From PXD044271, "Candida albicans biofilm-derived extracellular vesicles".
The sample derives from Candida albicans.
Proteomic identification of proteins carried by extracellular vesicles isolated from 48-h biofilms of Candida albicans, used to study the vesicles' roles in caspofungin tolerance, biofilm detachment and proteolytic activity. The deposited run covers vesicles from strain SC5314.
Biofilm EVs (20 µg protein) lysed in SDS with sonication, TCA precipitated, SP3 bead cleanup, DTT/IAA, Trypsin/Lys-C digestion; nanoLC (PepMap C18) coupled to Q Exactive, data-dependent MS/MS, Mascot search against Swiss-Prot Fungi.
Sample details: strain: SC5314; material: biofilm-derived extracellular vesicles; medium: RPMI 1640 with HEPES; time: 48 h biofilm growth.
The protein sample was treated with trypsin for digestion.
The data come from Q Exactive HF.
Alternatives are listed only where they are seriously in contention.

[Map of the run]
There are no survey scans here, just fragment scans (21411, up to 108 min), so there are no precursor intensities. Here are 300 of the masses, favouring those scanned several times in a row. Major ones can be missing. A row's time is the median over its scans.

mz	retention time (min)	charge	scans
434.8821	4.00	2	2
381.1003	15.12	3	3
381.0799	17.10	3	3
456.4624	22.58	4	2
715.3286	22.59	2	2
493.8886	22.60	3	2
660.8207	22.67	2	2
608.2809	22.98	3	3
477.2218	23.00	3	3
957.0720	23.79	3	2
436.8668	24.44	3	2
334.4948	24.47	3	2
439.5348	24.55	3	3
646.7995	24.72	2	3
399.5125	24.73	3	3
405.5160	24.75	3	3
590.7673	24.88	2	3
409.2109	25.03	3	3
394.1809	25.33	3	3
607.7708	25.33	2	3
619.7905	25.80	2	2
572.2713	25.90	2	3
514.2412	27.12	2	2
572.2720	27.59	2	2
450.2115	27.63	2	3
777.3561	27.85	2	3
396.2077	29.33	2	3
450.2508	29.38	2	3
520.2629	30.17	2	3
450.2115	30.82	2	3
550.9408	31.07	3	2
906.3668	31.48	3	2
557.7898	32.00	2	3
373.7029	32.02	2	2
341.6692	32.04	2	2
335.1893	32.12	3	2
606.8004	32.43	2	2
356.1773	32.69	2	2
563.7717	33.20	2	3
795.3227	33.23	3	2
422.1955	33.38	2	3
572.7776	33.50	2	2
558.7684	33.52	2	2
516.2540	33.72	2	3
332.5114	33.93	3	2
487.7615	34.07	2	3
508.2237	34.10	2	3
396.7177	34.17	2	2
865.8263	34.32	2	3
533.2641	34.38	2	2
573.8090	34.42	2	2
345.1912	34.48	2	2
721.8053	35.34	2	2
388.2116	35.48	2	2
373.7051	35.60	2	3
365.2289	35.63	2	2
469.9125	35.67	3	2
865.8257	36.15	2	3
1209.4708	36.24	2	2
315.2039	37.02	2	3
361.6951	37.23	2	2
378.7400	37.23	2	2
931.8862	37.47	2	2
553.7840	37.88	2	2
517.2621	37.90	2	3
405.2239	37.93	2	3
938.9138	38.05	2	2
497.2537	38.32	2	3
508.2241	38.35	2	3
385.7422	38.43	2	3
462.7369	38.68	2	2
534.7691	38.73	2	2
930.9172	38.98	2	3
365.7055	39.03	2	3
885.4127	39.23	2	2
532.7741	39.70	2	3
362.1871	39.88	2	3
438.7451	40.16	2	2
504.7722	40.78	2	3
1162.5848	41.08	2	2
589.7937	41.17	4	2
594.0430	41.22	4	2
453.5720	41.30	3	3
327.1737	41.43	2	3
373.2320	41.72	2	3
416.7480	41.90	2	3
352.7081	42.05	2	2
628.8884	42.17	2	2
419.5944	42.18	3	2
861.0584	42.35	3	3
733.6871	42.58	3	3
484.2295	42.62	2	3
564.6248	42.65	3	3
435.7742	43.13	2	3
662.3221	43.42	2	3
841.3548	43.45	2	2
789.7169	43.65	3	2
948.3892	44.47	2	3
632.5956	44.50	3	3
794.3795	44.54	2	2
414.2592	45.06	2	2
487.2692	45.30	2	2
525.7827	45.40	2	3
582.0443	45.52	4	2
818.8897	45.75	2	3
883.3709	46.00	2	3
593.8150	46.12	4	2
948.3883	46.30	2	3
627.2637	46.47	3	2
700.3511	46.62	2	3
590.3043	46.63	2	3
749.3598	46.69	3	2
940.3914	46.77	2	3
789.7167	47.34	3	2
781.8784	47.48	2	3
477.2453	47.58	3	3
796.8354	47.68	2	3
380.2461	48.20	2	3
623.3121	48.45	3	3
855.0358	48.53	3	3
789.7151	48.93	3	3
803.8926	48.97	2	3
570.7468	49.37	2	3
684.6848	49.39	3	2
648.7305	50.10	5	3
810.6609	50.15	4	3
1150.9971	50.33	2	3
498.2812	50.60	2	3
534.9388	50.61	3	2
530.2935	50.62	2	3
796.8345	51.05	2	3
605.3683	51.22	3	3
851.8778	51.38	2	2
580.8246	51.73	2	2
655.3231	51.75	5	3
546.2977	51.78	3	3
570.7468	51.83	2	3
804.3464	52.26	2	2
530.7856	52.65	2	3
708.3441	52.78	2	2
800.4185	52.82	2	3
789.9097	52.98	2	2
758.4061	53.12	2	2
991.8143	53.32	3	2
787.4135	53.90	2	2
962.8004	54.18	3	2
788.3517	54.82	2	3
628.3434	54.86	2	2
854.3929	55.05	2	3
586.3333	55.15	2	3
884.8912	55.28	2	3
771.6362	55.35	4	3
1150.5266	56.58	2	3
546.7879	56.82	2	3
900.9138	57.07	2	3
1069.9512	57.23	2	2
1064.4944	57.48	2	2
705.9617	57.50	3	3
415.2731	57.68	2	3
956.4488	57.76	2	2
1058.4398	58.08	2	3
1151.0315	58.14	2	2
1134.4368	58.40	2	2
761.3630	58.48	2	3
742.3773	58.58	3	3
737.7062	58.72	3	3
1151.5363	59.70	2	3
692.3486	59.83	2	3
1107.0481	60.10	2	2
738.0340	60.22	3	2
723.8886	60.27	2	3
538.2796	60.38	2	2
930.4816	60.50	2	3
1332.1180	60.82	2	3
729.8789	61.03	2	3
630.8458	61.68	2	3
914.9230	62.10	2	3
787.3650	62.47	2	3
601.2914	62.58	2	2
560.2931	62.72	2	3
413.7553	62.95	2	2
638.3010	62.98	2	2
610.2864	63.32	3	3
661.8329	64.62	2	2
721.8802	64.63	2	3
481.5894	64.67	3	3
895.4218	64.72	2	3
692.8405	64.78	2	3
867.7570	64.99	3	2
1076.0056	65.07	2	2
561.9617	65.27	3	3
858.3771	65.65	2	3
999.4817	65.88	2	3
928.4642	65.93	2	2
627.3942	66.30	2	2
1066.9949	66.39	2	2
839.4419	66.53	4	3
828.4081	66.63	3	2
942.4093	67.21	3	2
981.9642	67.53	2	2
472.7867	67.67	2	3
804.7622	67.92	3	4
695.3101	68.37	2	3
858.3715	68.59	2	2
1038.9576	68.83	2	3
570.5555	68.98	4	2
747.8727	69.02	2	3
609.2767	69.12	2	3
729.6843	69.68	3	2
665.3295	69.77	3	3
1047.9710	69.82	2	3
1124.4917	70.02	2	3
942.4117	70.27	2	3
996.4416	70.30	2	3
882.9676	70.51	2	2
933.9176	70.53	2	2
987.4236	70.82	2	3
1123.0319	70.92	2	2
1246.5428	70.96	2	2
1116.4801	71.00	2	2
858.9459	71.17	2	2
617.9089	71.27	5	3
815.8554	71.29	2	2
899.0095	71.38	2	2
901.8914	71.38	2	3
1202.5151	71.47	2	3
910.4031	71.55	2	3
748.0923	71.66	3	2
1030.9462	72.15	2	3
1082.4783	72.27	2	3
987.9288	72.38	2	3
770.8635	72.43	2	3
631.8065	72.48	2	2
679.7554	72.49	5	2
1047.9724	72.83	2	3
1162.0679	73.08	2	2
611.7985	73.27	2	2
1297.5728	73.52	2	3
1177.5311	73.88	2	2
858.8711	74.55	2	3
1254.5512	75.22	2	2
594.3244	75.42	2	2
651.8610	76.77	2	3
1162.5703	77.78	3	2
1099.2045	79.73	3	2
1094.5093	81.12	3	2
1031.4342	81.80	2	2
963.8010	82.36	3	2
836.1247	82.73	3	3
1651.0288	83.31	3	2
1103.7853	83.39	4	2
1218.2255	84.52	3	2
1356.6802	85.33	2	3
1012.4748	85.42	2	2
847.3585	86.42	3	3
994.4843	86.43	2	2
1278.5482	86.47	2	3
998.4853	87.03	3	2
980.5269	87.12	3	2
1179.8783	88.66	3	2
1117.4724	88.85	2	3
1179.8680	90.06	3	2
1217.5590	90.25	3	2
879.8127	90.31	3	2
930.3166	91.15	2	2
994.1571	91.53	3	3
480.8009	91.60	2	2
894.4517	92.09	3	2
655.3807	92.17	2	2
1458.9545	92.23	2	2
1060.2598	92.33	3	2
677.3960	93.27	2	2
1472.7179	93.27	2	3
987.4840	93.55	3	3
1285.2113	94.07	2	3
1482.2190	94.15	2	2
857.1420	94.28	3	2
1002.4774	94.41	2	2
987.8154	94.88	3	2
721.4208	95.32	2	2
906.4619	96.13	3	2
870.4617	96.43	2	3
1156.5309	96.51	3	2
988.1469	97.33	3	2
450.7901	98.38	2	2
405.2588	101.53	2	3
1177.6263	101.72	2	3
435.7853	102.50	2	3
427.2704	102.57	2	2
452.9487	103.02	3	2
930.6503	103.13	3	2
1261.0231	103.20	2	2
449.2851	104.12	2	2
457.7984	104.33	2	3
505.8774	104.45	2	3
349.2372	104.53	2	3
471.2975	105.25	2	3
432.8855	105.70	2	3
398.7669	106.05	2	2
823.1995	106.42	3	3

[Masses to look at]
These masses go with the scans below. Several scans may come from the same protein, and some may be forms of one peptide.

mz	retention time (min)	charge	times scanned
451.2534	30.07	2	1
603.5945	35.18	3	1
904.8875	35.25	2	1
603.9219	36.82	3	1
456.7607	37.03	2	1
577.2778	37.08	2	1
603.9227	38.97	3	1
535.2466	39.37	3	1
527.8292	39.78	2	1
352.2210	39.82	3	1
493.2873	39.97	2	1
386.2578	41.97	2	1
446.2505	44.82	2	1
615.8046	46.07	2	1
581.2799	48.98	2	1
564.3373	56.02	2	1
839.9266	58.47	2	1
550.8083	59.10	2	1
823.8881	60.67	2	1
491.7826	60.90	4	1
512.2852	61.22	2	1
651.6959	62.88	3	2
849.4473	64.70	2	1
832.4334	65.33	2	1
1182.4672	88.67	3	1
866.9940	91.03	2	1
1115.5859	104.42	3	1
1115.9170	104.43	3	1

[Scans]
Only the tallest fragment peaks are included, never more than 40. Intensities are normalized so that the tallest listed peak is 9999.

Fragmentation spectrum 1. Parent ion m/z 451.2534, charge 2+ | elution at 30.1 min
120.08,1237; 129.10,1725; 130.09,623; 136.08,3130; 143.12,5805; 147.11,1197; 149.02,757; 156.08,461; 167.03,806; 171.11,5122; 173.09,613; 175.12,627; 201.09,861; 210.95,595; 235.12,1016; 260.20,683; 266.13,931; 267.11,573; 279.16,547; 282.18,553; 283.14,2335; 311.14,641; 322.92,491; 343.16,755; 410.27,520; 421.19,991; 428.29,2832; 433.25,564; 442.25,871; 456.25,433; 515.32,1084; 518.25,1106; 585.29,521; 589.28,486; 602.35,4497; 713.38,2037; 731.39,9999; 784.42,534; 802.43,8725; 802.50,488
Call: VAESSPAIK
Est. probability: 99%
Identified fragments: y1-H2O = 129.10 | y1-NH3 = 130.09 | a2 = 143.12 | y1 = 147.11 | b2 = 171.11 | internal-AE-CO = 173.09 | internal-AE = 201.09 | y2 = 260.20 | internal-PAI = 282.18 | internal-SSPA = 343.16 | y4 = 428.29 | y5 = 515.32 | y6 = 602.35 | y7-H2O = 713.38 | y7 = 731.39 | y8-H2O = 784.42 | y8 = 802.43

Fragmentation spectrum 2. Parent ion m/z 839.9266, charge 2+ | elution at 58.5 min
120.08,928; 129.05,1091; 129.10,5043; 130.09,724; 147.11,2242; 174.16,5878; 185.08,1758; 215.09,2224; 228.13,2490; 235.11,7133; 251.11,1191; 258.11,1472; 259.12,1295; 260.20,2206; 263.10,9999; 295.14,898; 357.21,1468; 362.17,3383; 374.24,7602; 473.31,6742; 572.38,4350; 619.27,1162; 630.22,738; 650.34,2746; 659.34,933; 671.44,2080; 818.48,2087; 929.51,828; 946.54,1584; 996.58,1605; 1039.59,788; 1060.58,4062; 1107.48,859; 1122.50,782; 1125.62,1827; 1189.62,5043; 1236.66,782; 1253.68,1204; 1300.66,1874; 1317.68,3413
Call: DFVQENQM[Oxidation]VVVNIK
Est. probability: 99%
Identified fragments: F immonium = 120.08 | y1-H2O = 129.10 | y1-NH3 = 130.09 | y1 = 147.11 | internal-VQ = 228.13 | a2 = 235.11 | internal-QE = 258.11 | y2 = 260.20 | b2 = 263.10 | y3-NH3 = 357.21 | b3 = 362.17 | y3 = 374.24 | y4 = 473.31 | y5 = 572.38 | b5 = 619.27 | y11-H2O 2+ = 650.34 | y11 2+ = 659.34 | y6 = 671.44 | y7 = 818.48 | y8-NH3 = 929.51 | y8 = 946.54 | y9-CH4SO = 996.58 | y9 = 1060.58 | b9 = 1107.48 | y10-CH4SO = 1125.62 | y10 = 1189.62 | y11-CH4SO = 1253.68 | y11-NH3 = 1300.66 | y11 = 1317.68

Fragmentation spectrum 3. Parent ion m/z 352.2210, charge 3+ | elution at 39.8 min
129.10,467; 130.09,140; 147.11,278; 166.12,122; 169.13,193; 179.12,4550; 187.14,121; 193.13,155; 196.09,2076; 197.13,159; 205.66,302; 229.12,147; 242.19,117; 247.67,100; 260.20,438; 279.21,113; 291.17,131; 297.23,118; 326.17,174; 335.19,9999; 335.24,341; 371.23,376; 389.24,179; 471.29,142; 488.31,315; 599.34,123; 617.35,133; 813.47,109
Call: LKPVEVELK
Est. probability: 90%
Identified fragments: y1-H2O = 129.10 | y1-NH3 = 130.09 | y1 = 147.11 | b2 = 242.19 | y2 = 260.20 | y3-H2O = 371.23 | y3 = 389.24 | y8 2+ = 471.29 | y4 = 488.31 | y5-H2O = 599.34 | y5 = 617.35 | y7 = 813.47

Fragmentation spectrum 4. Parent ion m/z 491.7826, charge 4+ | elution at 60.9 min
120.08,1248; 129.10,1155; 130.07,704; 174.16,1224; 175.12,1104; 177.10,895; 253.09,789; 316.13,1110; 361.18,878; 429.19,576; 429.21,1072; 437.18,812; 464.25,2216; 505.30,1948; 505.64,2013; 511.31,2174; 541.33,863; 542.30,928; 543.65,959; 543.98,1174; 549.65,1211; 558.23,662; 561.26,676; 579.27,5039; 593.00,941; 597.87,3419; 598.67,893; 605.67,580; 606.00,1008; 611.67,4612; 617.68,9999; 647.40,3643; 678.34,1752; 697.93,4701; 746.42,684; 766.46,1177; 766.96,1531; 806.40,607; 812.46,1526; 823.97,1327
Call: LGFDHTVILRPGALLGER
Est. probability: 99%
Identified fragments: F immonium = 120.08 | y1 = 175.12 | internal-DH = 253.09 | y3 = 361.18 | y14 3+ = 511.31 | y10 2+ = 541.33 | y15 3+ = 549.65 | y11 2+ = 597.87 | y16 3+ = 598.67 | y17 3+ = 617.68 | y12 2+ = 647.40 | y13 2+ = 697.93 | y14 2+ = 766.46 | y14 2+ isotope = 766.96 | y8 = 812.46 | y15 2+ = 823.97
Another precursor seems to contribute: WELLQQVDTSTR [z=3] - b2 = 316.13 | b3 = 429.21 | y4 = 464.25 | b4 = 542.30 | y5 = 579.27 | y6 = 678.34 | y7 = 806.40

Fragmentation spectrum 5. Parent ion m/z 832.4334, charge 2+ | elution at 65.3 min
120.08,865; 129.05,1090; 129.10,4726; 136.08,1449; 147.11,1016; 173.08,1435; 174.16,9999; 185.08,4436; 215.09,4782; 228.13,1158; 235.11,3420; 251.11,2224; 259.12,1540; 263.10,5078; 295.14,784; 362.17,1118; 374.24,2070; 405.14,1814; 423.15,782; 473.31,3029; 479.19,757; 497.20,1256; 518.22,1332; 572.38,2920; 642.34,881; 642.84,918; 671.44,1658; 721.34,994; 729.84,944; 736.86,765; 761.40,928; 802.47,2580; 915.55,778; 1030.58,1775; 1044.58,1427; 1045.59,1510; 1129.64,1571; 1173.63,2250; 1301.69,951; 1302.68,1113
Call: DFVQENQMVVVNIK at M+1
Est. probability: 99%
Identified fragments: F immonium = 120.08 | y1-H2O = 129.10 | y1 = 147.11 | a2 = 235.11 | b2 = 263.10 | b3 = 362.17 | y3 = 374.24 | y4 = 473.31 | y5 = 572.38 | y11-H2O 2+ = 642.34 | y11-H2O 2+ isotope = 642.84 | y6 = 671.44 | y9 = 1044.58 | y9 isotope = 1045.59 | y10 = 1173.63 | y11 = 1301.69 | y11 isotope = 1302.68

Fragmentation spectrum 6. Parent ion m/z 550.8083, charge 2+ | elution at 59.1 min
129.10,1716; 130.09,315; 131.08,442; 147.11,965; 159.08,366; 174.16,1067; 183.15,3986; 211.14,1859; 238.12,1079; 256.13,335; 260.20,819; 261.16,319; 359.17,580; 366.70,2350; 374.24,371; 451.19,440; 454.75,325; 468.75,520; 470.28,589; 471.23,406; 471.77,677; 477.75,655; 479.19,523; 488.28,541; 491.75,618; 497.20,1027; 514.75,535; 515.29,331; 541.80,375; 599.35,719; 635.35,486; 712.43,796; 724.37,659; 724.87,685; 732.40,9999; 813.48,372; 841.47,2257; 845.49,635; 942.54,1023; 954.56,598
Call: GTPLPFNLGGK
Est. probability: 99%
Identified fragments: y1-H2O = 129.10 | y1-NH3 = 130.09 | a2 = 131.08 | y1 = 147.11 | b2 = 159.08 | internal-PL-CO = 183.15 | internal-PL = 211.14 | b3-H2O = 238.12 | b3 = 256.13 | y3 = 261.16 | internal-PFN = 359.17 | y7 2+ = 366.70 | y4 = 374.24 | y9 2+ = 471.77 | y5 = 488.28 | prec-H2O 2+ = 541.80 | y6 = 635.35 | y7 = 732.40 | y8 = 845.49 | y9 = 942.54

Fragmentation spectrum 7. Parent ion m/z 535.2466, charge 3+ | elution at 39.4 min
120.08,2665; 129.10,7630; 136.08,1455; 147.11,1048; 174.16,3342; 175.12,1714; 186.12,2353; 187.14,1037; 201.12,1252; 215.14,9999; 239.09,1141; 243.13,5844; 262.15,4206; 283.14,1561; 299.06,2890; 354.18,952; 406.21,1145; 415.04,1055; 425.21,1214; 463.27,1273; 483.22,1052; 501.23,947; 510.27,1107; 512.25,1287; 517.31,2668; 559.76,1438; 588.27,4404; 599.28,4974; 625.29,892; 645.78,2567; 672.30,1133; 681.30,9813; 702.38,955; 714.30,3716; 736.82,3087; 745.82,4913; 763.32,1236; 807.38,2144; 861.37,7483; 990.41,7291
Call: LEADGKEFDSSYSR
Est. probability: 99%
Identified fragments: F immonium = 120.08 | Y immonium = 136.08 | y1 = 175.12 | internal-GK = 186.12 | a2 = 215.14 | b2 = 243.13 | y2 = 262.15 | y3 = 425.21 | y4 = 512.25 | y9 2+ = 559.76 | y10 2+ = 588.27 | y5 = 599.28 | y11 2+ = 645.78 | y12-H2O 2+ = 672.30 | y12 2+ = 681.30 | y6 = 714.30 | y13-H2O 2+ = 736.82 | y13 2+ = 745.82 | y7 = 861.37 | y8 = 990.41

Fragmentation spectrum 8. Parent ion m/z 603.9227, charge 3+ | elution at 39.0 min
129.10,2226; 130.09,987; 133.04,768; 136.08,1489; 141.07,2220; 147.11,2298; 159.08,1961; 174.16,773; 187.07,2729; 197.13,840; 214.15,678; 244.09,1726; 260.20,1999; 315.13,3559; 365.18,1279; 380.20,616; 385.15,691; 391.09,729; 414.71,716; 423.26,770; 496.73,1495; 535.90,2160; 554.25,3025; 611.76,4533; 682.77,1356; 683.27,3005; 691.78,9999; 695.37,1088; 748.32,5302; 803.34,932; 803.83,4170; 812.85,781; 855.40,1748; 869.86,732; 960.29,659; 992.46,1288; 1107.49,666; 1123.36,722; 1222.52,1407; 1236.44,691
Call: ADQIC[Carbamidomethyl]N[Deamidated]DHC[Carbamidomethyl]SNAYLK
Est. probability: 99%
Identified fragments: y1-H2O = 129.10 | y1-NH3 = 130.09 | C(cam) immonium = 133.04 | Y immonium = 136.08 | y1 = 147.11 | a2 = 159.08 | b2 = 187.07 | internal-DQ = 244.09 | y2 = 260.20 | b3 = 315.13 | internal-C[Carbamidomethyl]N[Deamidated]D = 391.09 | y3 = 423.26 | y8 2+ = 496.73 | y9 2+ = 554.25 | y10 2+ = 611.76 | y11-H2O 2+ = 682.77 | y11-NH3 2+ = 683.27 | y11 2+ = 691.78 | y6 = 695.37 | y12 2+ = 748.32 | y13-H2O 2+ = 803.34 | y13-NH3 2+ = 803.83 | y7 = 855.40 | y14 2+ = 869.86 | y8 = 992.46 | y9 = 1107.49 | y10 = 1222.52

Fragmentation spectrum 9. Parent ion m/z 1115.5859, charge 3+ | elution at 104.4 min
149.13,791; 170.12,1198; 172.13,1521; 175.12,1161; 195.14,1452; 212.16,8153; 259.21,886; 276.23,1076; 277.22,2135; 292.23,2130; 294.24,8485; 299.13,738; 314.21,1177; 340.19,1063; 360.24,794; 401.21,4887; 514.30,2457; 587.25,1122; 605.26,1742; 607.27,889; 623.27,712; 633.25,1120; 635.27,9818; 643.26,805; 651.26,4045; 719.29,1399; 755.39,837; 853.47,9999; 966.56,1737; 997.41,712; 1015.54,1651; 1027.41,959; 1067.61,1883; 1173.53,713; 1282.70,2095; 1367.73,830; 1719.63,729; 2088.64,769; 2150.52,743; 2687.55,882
Call: LVTPGGETFIDQLDALDYLSQTLPELLPER at M+1
Est. probability: 90%
Identified fragments: y1 = 175.12 | b3 = 314.21 | internal-LPE = 340.19 | y3 = 401.21 | y4 = 514.30 | b8 = 755.39 | y7 = 853.47 | y8 = 966.56 | b10 = 1015.54 | y9 = 1067.61 | y11 = 1282.70

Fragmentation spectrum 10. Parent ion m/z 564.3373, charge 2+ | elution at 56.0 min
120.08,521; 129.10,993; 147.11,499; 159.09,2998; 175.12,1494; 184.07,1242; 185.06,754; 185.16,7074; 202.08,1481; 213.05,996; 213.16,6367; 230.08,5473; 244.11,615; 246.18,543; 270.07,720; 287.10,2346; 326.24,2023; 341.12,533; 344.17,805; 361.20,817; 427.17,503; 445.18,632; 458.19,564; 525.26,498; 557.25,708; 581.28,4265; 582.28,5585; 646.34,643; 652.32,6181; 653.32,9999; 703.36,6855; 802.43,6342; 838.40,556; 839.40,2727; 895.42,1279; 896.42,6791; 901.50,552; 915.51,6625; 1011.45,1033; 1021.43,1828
Call: VIIVGGDDLVK
Est. probability: 99%
Identified fragments: y1-H2O = 129.10 | y1 = 147.11 | a2 = 185.16 | b2 = 213.16 | y2 = 246.18 | b3 = 326.24 | y6 = 646.34 | y7 = 703.36 | y8 = 802.43 | y9 = 915.51
Another precursor seems to contribute: NDGWAGYWR [z=2] - y1 = 175.12 | b2 = 230.08 | b3 = 287.10 | y2 = 361.20 | y4 = 581.28 | y5 = 652.32 | y6 = 838.40 | y7 = 895.42

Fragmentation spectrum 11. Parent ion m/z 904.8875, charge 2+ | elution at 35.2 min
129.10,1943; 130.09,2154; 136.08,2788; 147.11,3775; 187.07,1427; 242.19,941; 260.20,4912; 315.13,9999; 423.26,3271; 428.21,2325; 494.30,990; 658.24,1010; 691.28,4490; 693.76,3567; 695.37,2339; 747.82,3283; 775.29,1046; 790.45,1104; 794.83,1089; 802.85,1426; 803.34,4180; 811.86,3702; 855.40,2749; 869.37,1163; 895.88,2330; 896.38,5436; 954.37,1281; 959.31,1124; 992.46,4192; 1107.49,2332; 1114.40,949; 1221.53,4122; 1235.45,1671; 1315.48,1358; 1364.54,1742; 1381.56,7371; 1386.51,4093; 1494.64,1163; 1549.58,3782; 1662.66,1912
Relative to scan 8, this peptide measures about 0.99 Da lighter. The peaks in common include scan 8's b3, y1, y2, y3, y6, y7, y8 and y9. Moved by the same mass, divided by the ion's charge: scan 8's y10 to 1221.53, y11 2+ to 691.28, y12 2+ to 747.82, y14 2+ to 869.37.
Call: ADQIC[Carbamidomethyl]NDHC[Carbamidomethyl]SNAYLK
Est. probability: 99%
Identified fragments: y1-H2O = 129.10 | y1-NH3 = 130.09 | Y immonium = 136.08 | y1 = 147.11 | b2 = 187.07 | y2-H2O = 242.19 | y2 = 260.20 | b3 = 315.13 | y3 = 423.26 | b4 = 428.21 | y4 = 494.30 | b11 2+ = 658.24 | y11 2+ = 691.28 | b12 2+ = 693.76 | y6 = 695.37 | y12 2+ = 747.82 | b13 2+ = 775.29 | y13-H2O 2+ = 802.85 | y13-NH3 2+ = 803.34 | y13 2+ = 811.86 | y7 = 855.40 | y14 2+ = 869.37 | prec-H2O 2+ = 895.88 | prec-NH3 2+ = 896.38 | b8 = 954.37 | y8 = 992.46 | y9 = 1107.49 | b9 = 1114.40 | y10 = 1221.53 | b11 = 1315.48 | y11-NH3 = 1364.54 | y11 = 1381.56 | b12 = 1386.51 | y12 = 1494.64 | b13 = 1549.58 | b14 = 1662.66

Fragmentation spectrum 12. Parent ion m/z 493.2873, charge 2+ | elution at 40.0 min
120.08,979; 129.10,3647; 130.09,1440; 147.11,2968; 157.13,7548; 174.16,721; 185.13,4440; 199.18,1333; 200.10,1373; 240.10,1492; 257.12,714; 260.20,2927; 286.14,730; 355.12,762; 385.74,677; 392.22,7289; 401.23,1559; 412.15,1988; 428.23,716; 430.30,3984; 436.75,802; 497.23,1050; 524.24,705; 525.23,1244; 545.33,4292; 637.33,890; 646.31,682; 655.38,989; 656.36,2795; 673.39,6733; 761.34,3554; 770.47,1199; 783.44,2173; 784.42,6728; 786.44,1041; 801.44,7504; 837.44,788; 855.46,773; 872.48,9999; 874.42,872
Call: LAQQDGLLK
Est. probability: 99%
Identified fragments: y1-H2O = 129.10 | y1-NH3 = 130.09 | y1 = 147.11 | a2 = 157.13 | b2 = 185.13 | internal-AQ = 200.10 | internal-QQ = 257.12 | y2 = 260.20 | internal-DGL = 286.14 | y7-H2O 2+ = 392.22 | y7 2+ = 401.23 | y8-NH3 2+ = 428.23 | y4 = 430.30 | y8 2+ = 436.75 | y5 = 545.33 | y6-NH3 = 656.36 | y6 = 673.39 | y7-H2O = 783.44 | y7-NH3 = 784.42 | y7 = 801.44 | y8-NH3 = 855.46 | y8 = 872.48

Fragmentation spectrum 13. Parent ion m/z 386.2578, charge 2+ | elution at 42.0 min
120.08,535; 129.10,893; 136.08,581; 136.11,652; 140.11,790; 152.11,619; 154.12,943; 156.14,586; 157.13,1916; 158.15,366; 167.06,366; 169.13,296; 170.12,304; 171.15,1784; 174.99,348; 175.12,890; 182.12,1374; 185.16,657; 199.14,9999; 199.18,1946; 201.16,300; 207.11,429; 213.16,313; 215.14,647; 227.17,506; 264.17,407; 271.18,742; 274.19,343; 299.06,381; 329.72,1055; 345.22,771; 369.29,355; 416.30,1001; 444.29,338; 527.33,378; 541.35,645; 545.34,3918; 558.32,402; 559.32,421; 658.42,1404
Call: not identified

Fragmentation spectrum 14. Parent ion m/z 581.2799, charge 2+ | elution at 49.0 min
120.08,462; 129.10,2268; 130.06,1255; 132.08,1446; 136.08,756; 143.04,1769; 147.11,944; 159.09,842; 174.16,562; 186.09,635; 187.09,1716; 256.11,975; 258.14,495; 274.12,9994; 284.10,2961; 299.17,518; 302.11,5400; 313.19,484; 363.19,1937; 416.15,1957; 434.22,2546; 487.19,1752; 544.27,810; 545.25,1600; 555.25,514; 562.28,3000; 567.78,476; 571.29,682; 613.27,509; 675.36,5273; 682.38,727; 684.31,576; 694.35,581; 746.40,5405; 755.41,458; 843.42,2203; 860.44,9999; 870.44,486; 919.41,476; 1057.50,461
Call: DWNALQASEK
Est. probability: 99%
Identified fragments: y1-H2O = 129.10 | y1 = 147.11 | W immonium = 159.09 | internal-NA = 186.09 | y2-H2O = 258.14 | a2 = 274.12 | b2-H2O = 284.10 | internal-NAL = 299.17 | b2 = 302.11 | internal-ALQ = 313.19 | y3 = 363.19 | b3 = 416.15 | y4 = 434.22 | b4 = 487.19 | y5-H2O = 544.27 | y5-NH3 = 545.25 | y5 = 562.28 | y6 = 675.36 | y7 = 746.40 | y8-NH3 = 843.42 | y8 = 860.44

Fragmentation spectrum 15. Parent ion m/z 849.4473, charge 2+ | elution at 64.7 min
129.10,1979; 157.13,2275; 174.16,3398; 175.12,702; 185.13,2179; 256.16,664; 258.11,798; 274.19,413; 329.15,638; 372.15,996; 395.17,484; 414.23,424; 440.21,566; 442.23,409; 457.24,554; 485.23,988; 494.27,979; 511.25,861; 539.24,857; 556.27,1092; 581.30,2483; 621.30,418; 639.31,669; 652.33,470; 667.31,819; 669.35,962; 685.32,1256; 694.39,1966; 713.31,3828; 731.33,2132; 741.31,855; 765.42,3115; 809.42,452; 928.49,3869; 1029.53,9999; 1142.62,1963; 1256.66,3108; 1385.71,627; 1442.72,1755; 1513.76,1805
Call: AIAGENITYALSGYVR
Est. probability: 99%
Identified fragments: a2 = 157.13 | y1 = 175.12 | b2 = 185.13 | b3 = 256.16 | internal-AGE = 258.11 | y2 = 274.19 | internal-AGEN = 372.15 | a5 = 414.23 | b5 = 442.23 | y4 = 494.27 | b6-NH3 = 539.24 | b6 = 556.27 | y5 = 581.30 | b7-NH3 = 652.33 | b7 = 669.35 | y6 = 694.39 | y7 = 765.42 | y8 = 928.49 | y9 = 1029.53 | y10 = 1142.62 | y11 = 1256.66 | y12 = 1385.71 | y13 = 1442.72 | y14 = 1513.76

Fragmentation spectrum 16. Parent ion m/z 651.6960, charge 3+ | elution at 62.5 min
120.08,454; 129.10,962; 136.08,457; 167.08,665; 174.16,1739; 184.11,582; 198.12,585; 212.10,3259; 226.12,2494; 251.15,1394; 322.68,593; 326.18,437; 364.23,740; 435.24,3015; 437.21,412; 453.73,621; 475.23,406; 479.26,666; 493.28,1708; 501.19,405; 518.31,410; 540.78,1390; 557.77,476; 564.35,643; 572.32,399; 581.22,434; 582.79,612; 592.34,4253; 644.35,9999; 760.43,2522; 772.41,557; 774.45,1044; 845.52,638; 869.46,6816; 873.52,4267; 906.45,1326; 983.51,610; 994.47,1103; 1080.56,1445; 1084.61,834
Call: LHLEVPALPNPQPVC[Carbamidomethyl]IR
Est. probability: 99%
Identified fragments: internal-PN-CO = 184.11 | internal-PQ-CO = 198.12 | internal-PN = 212.10 | internal-PQ = 226.12 | b2 = 251.15 | y5 2+ = 322.68 | b3 = 364.23 | y7 2+ = 435.24 | internal-PNPQ = 437.21 | internal-HLEV = 479.26 | b4 = 493.28 | y9 2+ = 540.78 | a5 = 564.35 | b5 = 592.34 | y5 = 644.35 | b7 = 760.43 | y6 = 772.41 | a8 = 845.52 | y7 = 869.46 | b8 = 873.52 | y8 = 983.51 | y9 = 1080.56 | b10 = 1084.61

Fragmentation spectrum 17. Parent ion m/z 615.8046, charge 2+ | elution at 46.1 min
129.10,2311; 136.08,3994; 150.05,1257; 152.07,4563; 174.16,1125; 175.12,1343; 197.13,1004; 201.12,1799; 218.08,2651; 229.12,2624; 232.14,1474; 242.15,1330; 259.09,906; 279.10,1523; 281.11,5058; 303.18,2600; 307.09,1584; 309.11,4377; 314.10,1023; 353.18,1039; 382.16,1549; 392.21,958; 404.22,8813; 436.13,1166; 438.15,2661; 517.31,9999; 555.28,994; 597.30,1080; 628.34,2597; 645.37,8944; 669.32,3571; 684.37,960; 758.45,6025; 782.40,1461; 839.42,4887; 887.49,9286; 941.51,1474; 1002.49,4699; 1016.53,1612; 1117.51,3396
Call: IDYGINYSSAK
Est. probability: 99%
Identified fragments: y1-H2O = 129.10 | Y immonium = 136.08 | a2 = 201.12 | b2 = 229.12 | y4 = 392.21 | y5 = 555.28 | y6 = 669.32 | y7 = 782.40 | y8 = 839.42 | y9 = 1002.49 | y10 = 1117.51

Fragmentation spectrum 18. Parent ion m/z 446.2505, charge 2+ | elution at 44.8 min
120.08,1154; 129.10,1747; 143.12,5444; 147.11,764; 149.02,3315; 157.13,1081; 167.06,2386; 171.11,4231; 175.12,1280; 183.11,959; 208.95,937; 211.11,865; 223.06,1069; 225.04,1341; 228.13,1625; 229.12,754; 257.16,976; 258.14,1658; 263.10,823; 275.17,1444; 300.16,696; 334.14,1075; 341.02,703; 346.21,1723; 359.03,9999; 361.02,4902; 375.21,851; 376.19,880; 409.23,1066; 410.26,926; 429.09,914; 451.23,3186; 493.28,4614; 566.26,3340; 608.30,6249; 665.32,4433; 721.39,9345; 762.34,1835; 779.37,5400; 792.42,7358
Call: VAIDFAQK
Est. probability: 99%
Identified fragments: F immonium = 120.08 | y1-H2O = 129.10 | a2 = 143.12 | y1 = 147.11 | b2 = 171.11 | internal-ID = 229.12 | y2-H2O = 257.16 | y2-NH3 = 258.14 | internal-DF = 263.10 | y2 = 275.17 | internal-AID = 300.16 | internal-DFA = 334.14 | y3 = 346.21 | internal-IDF = 376.19 | y4 = 493.28 | y5 = 608.30 | y6 = 721.39 | y7 = 792.42

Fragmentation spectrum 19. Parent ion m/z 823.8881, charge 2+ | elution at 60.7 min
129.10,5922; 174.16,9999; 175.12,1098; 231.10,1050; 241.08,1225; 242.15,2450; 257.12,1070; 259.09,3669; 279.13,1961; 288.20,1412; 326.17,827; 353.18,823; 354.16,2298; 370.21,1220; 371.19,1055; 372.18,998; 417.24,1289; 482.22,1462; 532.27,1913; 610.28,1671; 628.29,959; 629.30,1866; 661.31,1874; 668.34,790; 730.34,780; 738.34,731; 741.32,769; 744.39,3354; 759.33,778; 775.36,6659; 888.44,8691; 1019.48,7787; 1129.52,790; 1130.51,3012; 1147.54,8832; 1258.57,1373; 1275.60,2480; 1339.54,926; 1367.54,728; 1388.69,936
Call: EELQQMLNEDELR
Est. probability: 99%
Identified fragments: y1 = 175.12 | a2 = 231.10 | b2-H2O = 241.08 | internal-LQ = 242.15 | internal-QQ = 257.12 | b2 = 259.09 | y2 = 288.20 | internal-ELQ-H2O = 353.18 | b3-H2O = 354.16 | internal-LQQ = 370.21 | internal-ELQ = 371.19 | b3 = 372.18 | y3 = 417.24 | b4-H2O = 482.22 | y4 = 532.27 | b5-H2O = 610.28 | b5 = 628.29 | y10-H2O 2+ = 629.30 | y5 = 661.31 | b6-H2O = 741.32 | b6 = 759.33 | y6 = 775.36 | y7 = 888.44 | y8 = 1019.48 | y9-H2O = 1129.52 | y9-NH3 = 1130.51 | y9 = 1147.54 | y10-NH3 = 1258.57 | y10 = 1275.60 | y11 = 1388.69

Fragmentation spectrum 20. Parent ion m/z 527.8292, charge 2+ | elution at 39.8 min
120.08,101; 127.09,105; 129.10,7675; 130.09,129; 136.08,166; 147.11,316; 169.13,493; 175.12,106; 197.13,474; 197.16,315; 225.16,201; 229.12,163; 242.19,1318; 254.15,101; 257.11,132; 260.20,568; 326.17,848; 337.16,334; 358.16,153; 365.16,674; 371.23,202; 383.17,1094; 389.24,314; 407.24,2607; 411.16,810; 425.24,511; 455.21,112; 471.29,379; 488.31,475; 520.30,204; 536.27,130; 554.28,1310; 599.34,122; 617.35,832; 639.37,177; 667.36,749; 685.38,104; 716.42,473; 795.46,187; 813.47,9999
Same neutral mass as scan 3, at another charge and at about the same time. Recurring here: that scan's b2, y1, y2, y3, y4, y5, y7 and y8 2+.
Call: LKPVEVELK
Est. probability: 99%
Identified fragments: y1-H2O = 129.10 | y1-NH3 = 130.09 | y1 = 147.11 | internal-PV-CO = 169.13 | internal-PV = 197.13 | b2-NH3 = 225.16 | internal-VE = 229.12 | b2 = 242.19 | y2 = 260.20 | internal-PVE = 326.17 | internal-EVE = 358.16 | y3-H2O = 371.23 | y3 = 389.24 | y7 2+ = 407.24 | internal-PVEV = 425.24 | y8 2+ = 471.29 | y4 = 488.31 | internal-PVEVE = 554.28 | y5-H2O = 599.34 | y5 = 617.35 | internal-PVEVEL = 667.36 | y6 = 716.42 | b7 = 795.46 | y7 = 813.47

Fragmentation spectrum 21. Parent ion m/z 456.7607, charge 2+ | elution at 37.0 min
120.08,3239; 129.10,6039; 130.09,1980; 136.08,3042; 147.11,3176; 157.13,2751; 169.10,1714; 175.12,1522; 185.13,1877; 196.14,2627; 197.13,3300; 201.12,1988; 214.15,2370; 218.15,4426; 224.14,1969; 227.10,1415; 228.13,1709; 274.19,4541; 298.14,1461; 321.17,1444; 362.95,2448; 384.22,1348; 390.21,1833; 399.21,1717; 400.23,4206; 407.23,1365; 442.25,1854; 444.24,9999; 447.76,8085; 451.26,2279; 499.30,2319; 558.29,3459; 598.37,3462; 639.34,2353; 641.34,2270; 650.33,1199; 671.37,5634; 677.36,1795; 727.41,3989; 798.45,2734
Call: QLLNPEAK
Est. probability: 95%
Identified fragments: y1-H2O = 129.10 | y1-NH3 = 130.09 | y1 = 147.11 | y2-NH3 = 201.12 | a2 = 214.15 | y2 = 218.15 | b2-H2O = 224.14 | internal-PE = 227.10 | internal-LN = 228.13 | internal-PEA = 298.14 | y7-NH3 2+ = 384.22 | y4 = 444.24 | prec-H2O 2+ = 447.76 | b4-H2O = 451.26 | y5 = 558.29 | y6 = 671.37 | b6-H2O = 677.36

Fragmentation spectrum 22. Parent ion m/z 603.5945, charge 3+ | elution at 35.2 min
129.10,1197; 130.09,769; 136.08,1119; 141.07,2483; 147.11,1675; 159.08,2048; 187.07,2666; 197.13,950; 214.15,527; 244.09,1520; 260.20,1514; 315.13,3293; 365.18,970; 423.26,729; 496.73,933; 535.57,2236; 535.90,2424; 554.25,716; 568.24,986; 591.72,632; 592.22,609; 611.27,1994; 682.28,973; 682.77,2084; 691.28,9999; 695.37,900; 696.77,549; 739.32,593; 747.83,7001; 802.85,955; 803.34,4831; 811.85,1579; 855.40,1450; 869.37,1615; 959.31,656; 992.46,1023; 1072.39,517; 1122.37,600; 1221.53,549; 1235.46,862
Same neutral mass as scan 11, in a different charge state and at about the same time. The peaks in common include that scan's y6, y7, y8, y10, y11 2+, y12 2+, y13 2+ and y14 2+.
Call: ADQIC[Carbamidomethyl]NDHC[Carbamidomethyl]SNAYLK
Est. probability: 99%
Identified fragments: y1-H2O = 129.10 | y1-NH3 = 130.09 | Y immonium = 136.08 | y1 = 147.11 | a2 = 159.08 | b2 = 187.07 | internal-DQ = 244.09 | y2 = 260.20 | b3 = 315.13 | y3 = 423.26 | y8 2+ = 496.73 | y9 2+ = 554.25 | b10-H2O 2+ = 592.22 | y10 2+ = 611.27 | y11-H2O 2+ = 682.28 | y11-NH3 2+ = 682.77 | y11 2+ = 691.28 | y6 = 695.37 | y12-NH3 2+ = 739.32 | y12 2+ = 747.83 | y13-H2O 2+ = 802.85 | y13-NH3 2+ = 803.34 | y13 2+ = 811.85 | y7 = 855.40 | y14 2+ = 869.37 | y8 = 992.46 | y10 = 1221.53

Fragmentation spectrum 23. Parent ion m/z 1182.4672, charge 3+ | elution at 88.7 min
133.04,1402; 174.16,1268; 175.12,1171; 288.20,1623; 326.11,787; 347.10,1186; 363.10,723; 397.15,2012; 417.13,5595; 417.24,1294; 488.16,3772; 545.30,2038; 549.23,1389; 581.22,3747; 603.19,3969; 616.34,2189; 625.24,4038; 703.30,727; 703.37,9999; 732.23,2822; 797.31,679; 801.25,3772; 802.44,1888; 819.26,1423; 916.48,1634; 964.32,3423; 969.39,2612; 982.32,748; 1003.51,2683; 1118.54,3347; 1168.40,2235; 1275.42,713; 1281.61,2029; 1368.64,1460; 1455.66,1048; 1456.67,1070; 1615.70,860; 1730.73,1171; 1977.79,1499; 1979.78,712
Call: C[Pyro-carbamidomethyl]LC[Carbamidomethyl]ADESYWSELASC[Carbamidomethyl]DC[Carbamidomethyl]SSYDSNVSAQELR
Est. probability: 75%
Could also be: none of these [25%]
Identified fragments: C(cam) immonium = 133.04 | y1 = 175.12 | y2 = 288.20 | internal-C[Carbamidomethyl]AD = 347.10 | internal-SC[Carbamidomethyl]D = 363.10 | b3 = 417.13 | y3 = 417.24 | b4 = 488.16 | y4 = 545.30 | b5 = 603.19 | y5 = 616.34 | y6 = 703.37 | b6 = 732.23 | b7-H2O = 801.25 | y7 = 802.44 | b7 = 819.26 | y8 = 916.48 | b8-H2O = 964.32 | b8 = 982.32 | y9 = 1003.51 | y10 = 1118.54 | b9 = 1168.40 | y11 = 1281.61 | y12 = 1368.64 | y13 = 1455.66 | y13 isotope = 1456.67 | y14 = 1615.70 | y15 = 1730.73 | y17 = 1977.79

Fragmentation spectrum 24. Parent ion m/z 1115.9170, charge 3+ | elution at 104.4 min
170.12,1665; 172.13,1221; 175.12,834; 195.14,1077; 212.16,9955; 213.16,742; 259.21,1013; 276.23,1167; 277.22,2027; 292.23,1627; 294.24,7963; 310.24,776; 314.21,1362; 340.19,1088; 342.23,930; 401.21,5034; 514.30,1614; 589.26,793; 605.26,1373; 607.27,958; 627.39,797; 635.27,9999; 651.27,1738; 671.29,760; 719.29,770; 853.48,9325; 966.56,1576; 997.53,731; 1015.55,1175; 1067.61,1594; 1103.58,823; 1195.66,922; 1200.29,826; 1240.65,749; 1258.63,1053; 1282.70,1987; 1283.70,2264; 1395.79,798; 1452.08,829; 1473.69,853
Call: LVTPGGETFIDQLDALDYLSQTLPELLPER at M+2
Est. probability: 90%
Identified fragments: y1 = 175.12 | b2 = 213.16 | b3 = 314.21 | internal-LPE = 340.19 | y3 = 401.21 | y4 = 514.30 | internal-PGGETF = 589.26 | y5 = 627.39 | y7 = 853.48 | y8 = 966.56 | b10-H2O = 997.53 | b10 = 1015.55 | y9 = 1067.61 | y10 = 1195.66 | b12 = 1258.63 | y11 = 1282.70 | y11 isotope = 1283.70 | y12 = 1395.79

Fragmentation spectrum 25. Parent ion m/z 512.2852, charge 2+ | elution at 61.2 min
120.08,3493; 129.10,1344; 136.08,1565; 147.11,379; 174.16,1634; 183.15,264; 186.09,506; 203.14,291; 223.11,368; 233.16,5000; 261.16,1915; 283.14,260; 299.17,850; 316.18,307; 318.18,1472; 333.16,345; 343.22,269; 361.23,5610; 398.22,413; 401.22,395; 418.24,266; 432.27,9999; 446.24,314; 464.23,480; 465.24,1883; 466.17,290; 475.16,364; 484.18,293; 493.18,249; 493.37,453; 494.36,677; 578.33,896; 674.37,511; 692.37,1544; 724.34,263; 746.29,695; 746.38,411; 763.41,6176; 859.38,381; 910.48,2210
Call: LFANLFGNK
Est. probability: 99%
Identified fragments: F immonium = 120.08 | y1-H2O = 129.10 | y1 = 147.11 | internal-AN = 186.09 | a2 = 233.16 | b2 = 261.16 | internal-ANL = 299.17 | y3 = 318.18 | internal-FAN = 333.16 | a4 = 418.24 | b4 = 446.24 | y4 = 465.24 | y5 = 578.33 | y6 = 692.37 | b7-NH3 = 746.38 | b7 = 763.41 | y8 = 910.48

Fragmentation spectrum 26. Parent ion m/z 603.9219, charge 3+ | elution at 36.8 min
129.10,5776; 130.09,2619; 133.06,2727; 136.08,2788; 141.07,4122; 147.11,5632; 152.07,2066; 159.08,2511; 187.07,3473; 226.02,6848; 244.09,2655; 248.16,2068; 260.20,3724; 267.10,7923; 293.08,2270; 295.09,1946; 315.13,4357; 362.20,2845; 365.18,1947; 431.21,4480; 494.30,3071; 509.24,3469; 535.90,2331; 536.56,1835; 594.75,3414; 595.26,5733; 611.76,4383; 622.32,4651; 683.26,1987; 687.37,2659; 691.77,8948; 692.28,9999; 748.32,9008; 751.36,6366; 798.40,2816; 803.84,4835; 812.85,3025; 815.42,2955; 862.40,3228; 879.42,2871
The same precursor as scan 8, but 2 min earlier. A modification may sit on another residue here, which would move the fragments between the two sites. The peaks in common include that scan's b2, b3, y1, y2, y10 2+, y11 2+ and y12 2+.
Call: ADQIC[Carbamidomethyl]NDHC[Carbamidomethyl]SN[Deamidated]AYLK
Est. probability: 50%
Could also be: ADQIC[Carbamidomethyl]N[Deamidated]DHC[Carbamidomethyl]SNAYLK [45%]
Identified fragments for the leading candidate: y1-H2O = 129.10 | y1-NH3 = 130.09 | Y immonium = 136.08 | y1 = 147.11 | a2 = 159.08 | b2 = 187.07 | y2 = 260.20 | b3 = 315.13 | y4 = 494.30 | y10 2+ = 611.76 | y11-NH3 2+ = 683.26 | y11 2+ = 691.77 | y11 2+ isotope = 692.28 | y12 2+ = 748.32 | y13-NH3 2+ = 803.84

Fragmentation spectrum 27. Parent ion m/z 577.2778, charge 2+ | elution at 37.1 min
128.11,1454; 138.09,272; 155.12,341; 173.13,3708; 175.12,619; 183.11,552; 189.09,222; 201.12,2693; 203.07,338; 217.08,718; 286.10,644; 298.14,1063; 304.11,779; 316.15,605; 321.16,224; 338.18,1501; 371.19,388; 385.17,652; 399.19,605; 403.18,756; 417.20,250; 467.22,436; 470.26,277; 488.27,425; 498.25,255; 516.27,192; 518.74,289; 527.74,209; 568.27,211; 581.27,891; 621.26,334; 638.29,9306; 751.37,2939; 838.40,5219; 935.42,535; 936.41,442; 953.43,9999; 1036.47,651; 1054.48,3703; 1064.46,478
Call: VTDSLGNEYR
Est. probability: 99%
Identified fragments: a2 = 173.13 | y1 = 175.12 | b2-H2O = 183.11 | internal-TD-CO = 189.09 | b2 = 201.12 | internal-DS = 203.07 | internal-TD = 217.08 | internal-TDS-H2O = 286.10 | b3-H2O = 298.14 | internal-TDS = 304.11 | b3 = 316.15 | y2-NH3 = 321.16 | y2 = 338.18 | b4-H2O = 385.17 | b4 = 403.18 | internal-TDSL = 417.20 | y3 = 467.22 | a5 = 488.27 | b5-H2O = 498.25 | b5 = 516.27 | y9-H2O 2+ = 518.74 | y9 2+ = 527.74 | prec-H2O 2+ = 568.27 | y4 = 581.27 | y5-NH3 = 621.26 | y5 = 638.29 | y6 = 751.37 | y7 = 838.40 | y8-H2O = 935.42 | y8-NH3 = 936.41 | y8 = 953.43 | y9-H2O = 1036.47 | y9 = 1054.48

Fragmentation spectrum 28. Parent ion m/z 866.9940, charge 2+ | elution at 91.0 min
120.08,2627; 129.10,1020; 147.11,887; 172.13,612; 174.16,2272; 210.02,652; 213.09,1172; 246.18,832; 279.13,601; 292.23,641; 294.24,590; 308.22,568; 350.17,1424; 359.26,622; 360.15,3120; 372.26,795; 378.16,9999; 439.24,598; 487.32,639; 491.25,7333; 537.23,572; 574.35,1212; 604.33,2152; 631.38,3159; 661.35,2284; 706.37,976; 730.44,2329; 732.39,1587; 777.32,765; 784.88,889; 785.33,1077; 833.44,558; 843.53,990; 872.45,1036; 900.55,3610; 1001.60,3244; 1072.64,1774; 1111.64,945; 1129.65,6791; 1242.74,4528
Call: [Acetyl]-STFILGATGLVGSQIVK
Est. probability: 99%
Identified fragments: F immonium = 120.08 | y1-H2O = 129.10 | y1 = 147.11 | b2-H2O = 213.09 | y2 = 246.18 | a3 = 350.17 | y3 = 359.26 | b3-H2O = 360.15 | b3 = 378.16 | y4 = 487.32 | b4 = 491.25 | y5 = 574.35 | b5 = 604.33 | y6 = 631.38 | b6 = 661.35 | y7 = 730.44 | b7 = 732.39 | b8 = 833.44 | y8 = 843.53 | b9-H2O = 872.45 | y9 = 900.55 | y10 = 1001.60 | y11 = 1072.64 | y12-H2O = 1111.64 | y12 = 1129.65 | y13 = 1242.74

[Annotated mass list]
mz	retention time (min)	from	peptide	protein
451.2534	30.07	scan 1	VAESSPAIK	FMP52
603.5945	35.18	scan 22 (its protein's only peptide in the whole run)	ADQIC[Carbamidomethyl]NDHC[Carbamidomethyl]SNAYLK	Uncharacterized protein (A0A8H6C178) (rests on one peptide)
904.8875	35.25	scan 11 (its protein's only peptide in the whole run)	ADQIC[Carbamidomethyl]NDHC[Carbamidomethyl]SNAYLK	Uncharacterized protein (A0A8H6C178) (rests on one peptide)
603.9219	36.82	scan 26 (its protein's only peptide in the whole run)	ADQIC[Carbamidomethyl]NDHC[Carbamidomethyl]SN[Deamidated]AYLK (site uncertain)	Uncharacterized protein (A0A8H6C178) (rests on one peptide)
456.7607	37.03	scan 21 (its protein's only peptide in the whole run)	QLLNPEAK	L-type lectin-like domain-containing protein (Q5A2K5) (rests on one peptide)
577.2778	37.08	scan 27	VTDSLGNEYR	ERV25
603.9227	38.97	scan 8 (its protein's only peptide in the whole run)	ADQIC[Carbamidomethyl]N[Deamidated]DHC[Carbamidomethyl]SNAYLK	Uncharacterized protein (A0A8H6C178) (rests on one peptide)
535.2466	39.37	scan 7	LEADGKEFDSSYSR	peptidylprolyl isomerase (A0A1D8PFM9)
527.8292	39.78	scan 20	LKPVEVELK	ERV25
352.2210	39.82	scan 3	LKPVEVELK	ERV25
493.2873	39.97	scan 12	LAQQDGLLK	RPS21B
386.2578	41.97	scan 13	unassigned	-
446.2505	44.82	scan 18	VAIDFAQK	FMP52
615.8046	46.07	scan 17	IDYGINYSSAK	FMP52
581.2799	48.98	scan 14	DWNALQASEK	ERV25
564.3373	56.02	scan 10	VIIVGGDDLVK	FMP52
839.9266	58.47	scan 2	DFVQENQM[Oxidation]VVVNIK	ERV25
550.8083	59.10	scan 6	GTPLPFNLGGK	peptidylprolyl isomerase (A0A1D8PFM9)
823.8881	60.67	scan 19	EELQQMLNEDELR	ARF2
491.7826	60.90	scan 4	LGFDHTVILRPGALLGER	FMP52
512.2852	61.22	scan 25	LFANLFGNK	ARF2
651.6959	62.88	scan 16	LHLEVPALPNPQPVC[Carbamidomethyl]IR	ERV25
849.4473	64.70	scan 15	AIAGENITYALSGYVR	RPS21B
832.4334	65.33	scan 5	DFVQENQMVVVNIK at M+1	ERV25
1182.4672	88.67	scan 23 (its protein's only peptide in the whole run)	C[Pyro-carbamidomethyl]LC[Carbamidomethyl]ADESYWSELASC[Carbamidomethyl]DC[Carbamidomethyl]SSYDSNVSAQELR (uncertain)	Uncharacterized protein (A0A8H6C178), if the peptide is right (rests on one peptide)
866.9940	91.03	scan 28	[Acetyl]-STFILGATGLVGSQIVK	FMP52
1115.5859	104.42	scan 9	LVTPGGETFIDQLDALDYLSQTLPELLPER at M+1	GUS1
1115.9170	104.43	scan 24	LVTPGGETFIDQLDALDYLSQTLPELLPER at M+2	GUS1

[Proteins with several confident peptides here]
- Scans 1, 4, 10, 17, 18 and 28: 6 peptides of Protein FMP52, mitochondrial (FMP52, Q5AP65). These scans cover residues 2-27, 91-101, 141-158, 196-203 and 213-223 of its 229 residues.
- Scans 2, 3, 5, 14, 16, 20 and 27: 5 peptides of Endoplasmic reticulum vesicle protein 25 (ERV25, Q5A302). These scans cover residues 22-52, 67-76 and 131-149 of its 215 residues.
- Scans 6 and 7: 2 peptides of peptidylprolyl isomerase (CAALFM_C113260WA, A0A1D8PFM9). These scans cover residues 57-81 of its 151 residues.
- Scans 12 and 15: 2 peptides of Small ribosomal subunit protein eS21 (RPS21B, A0A1D8PCG7). These scans cover residues 45-60 and 72-80 of its 87 residues.
- Scans 19 and 25: 2 peptides of ADP-ribosylation factor (ARF2, Q5AND9). These scans cover residues 8-16 and 105-117 of its 181 residues.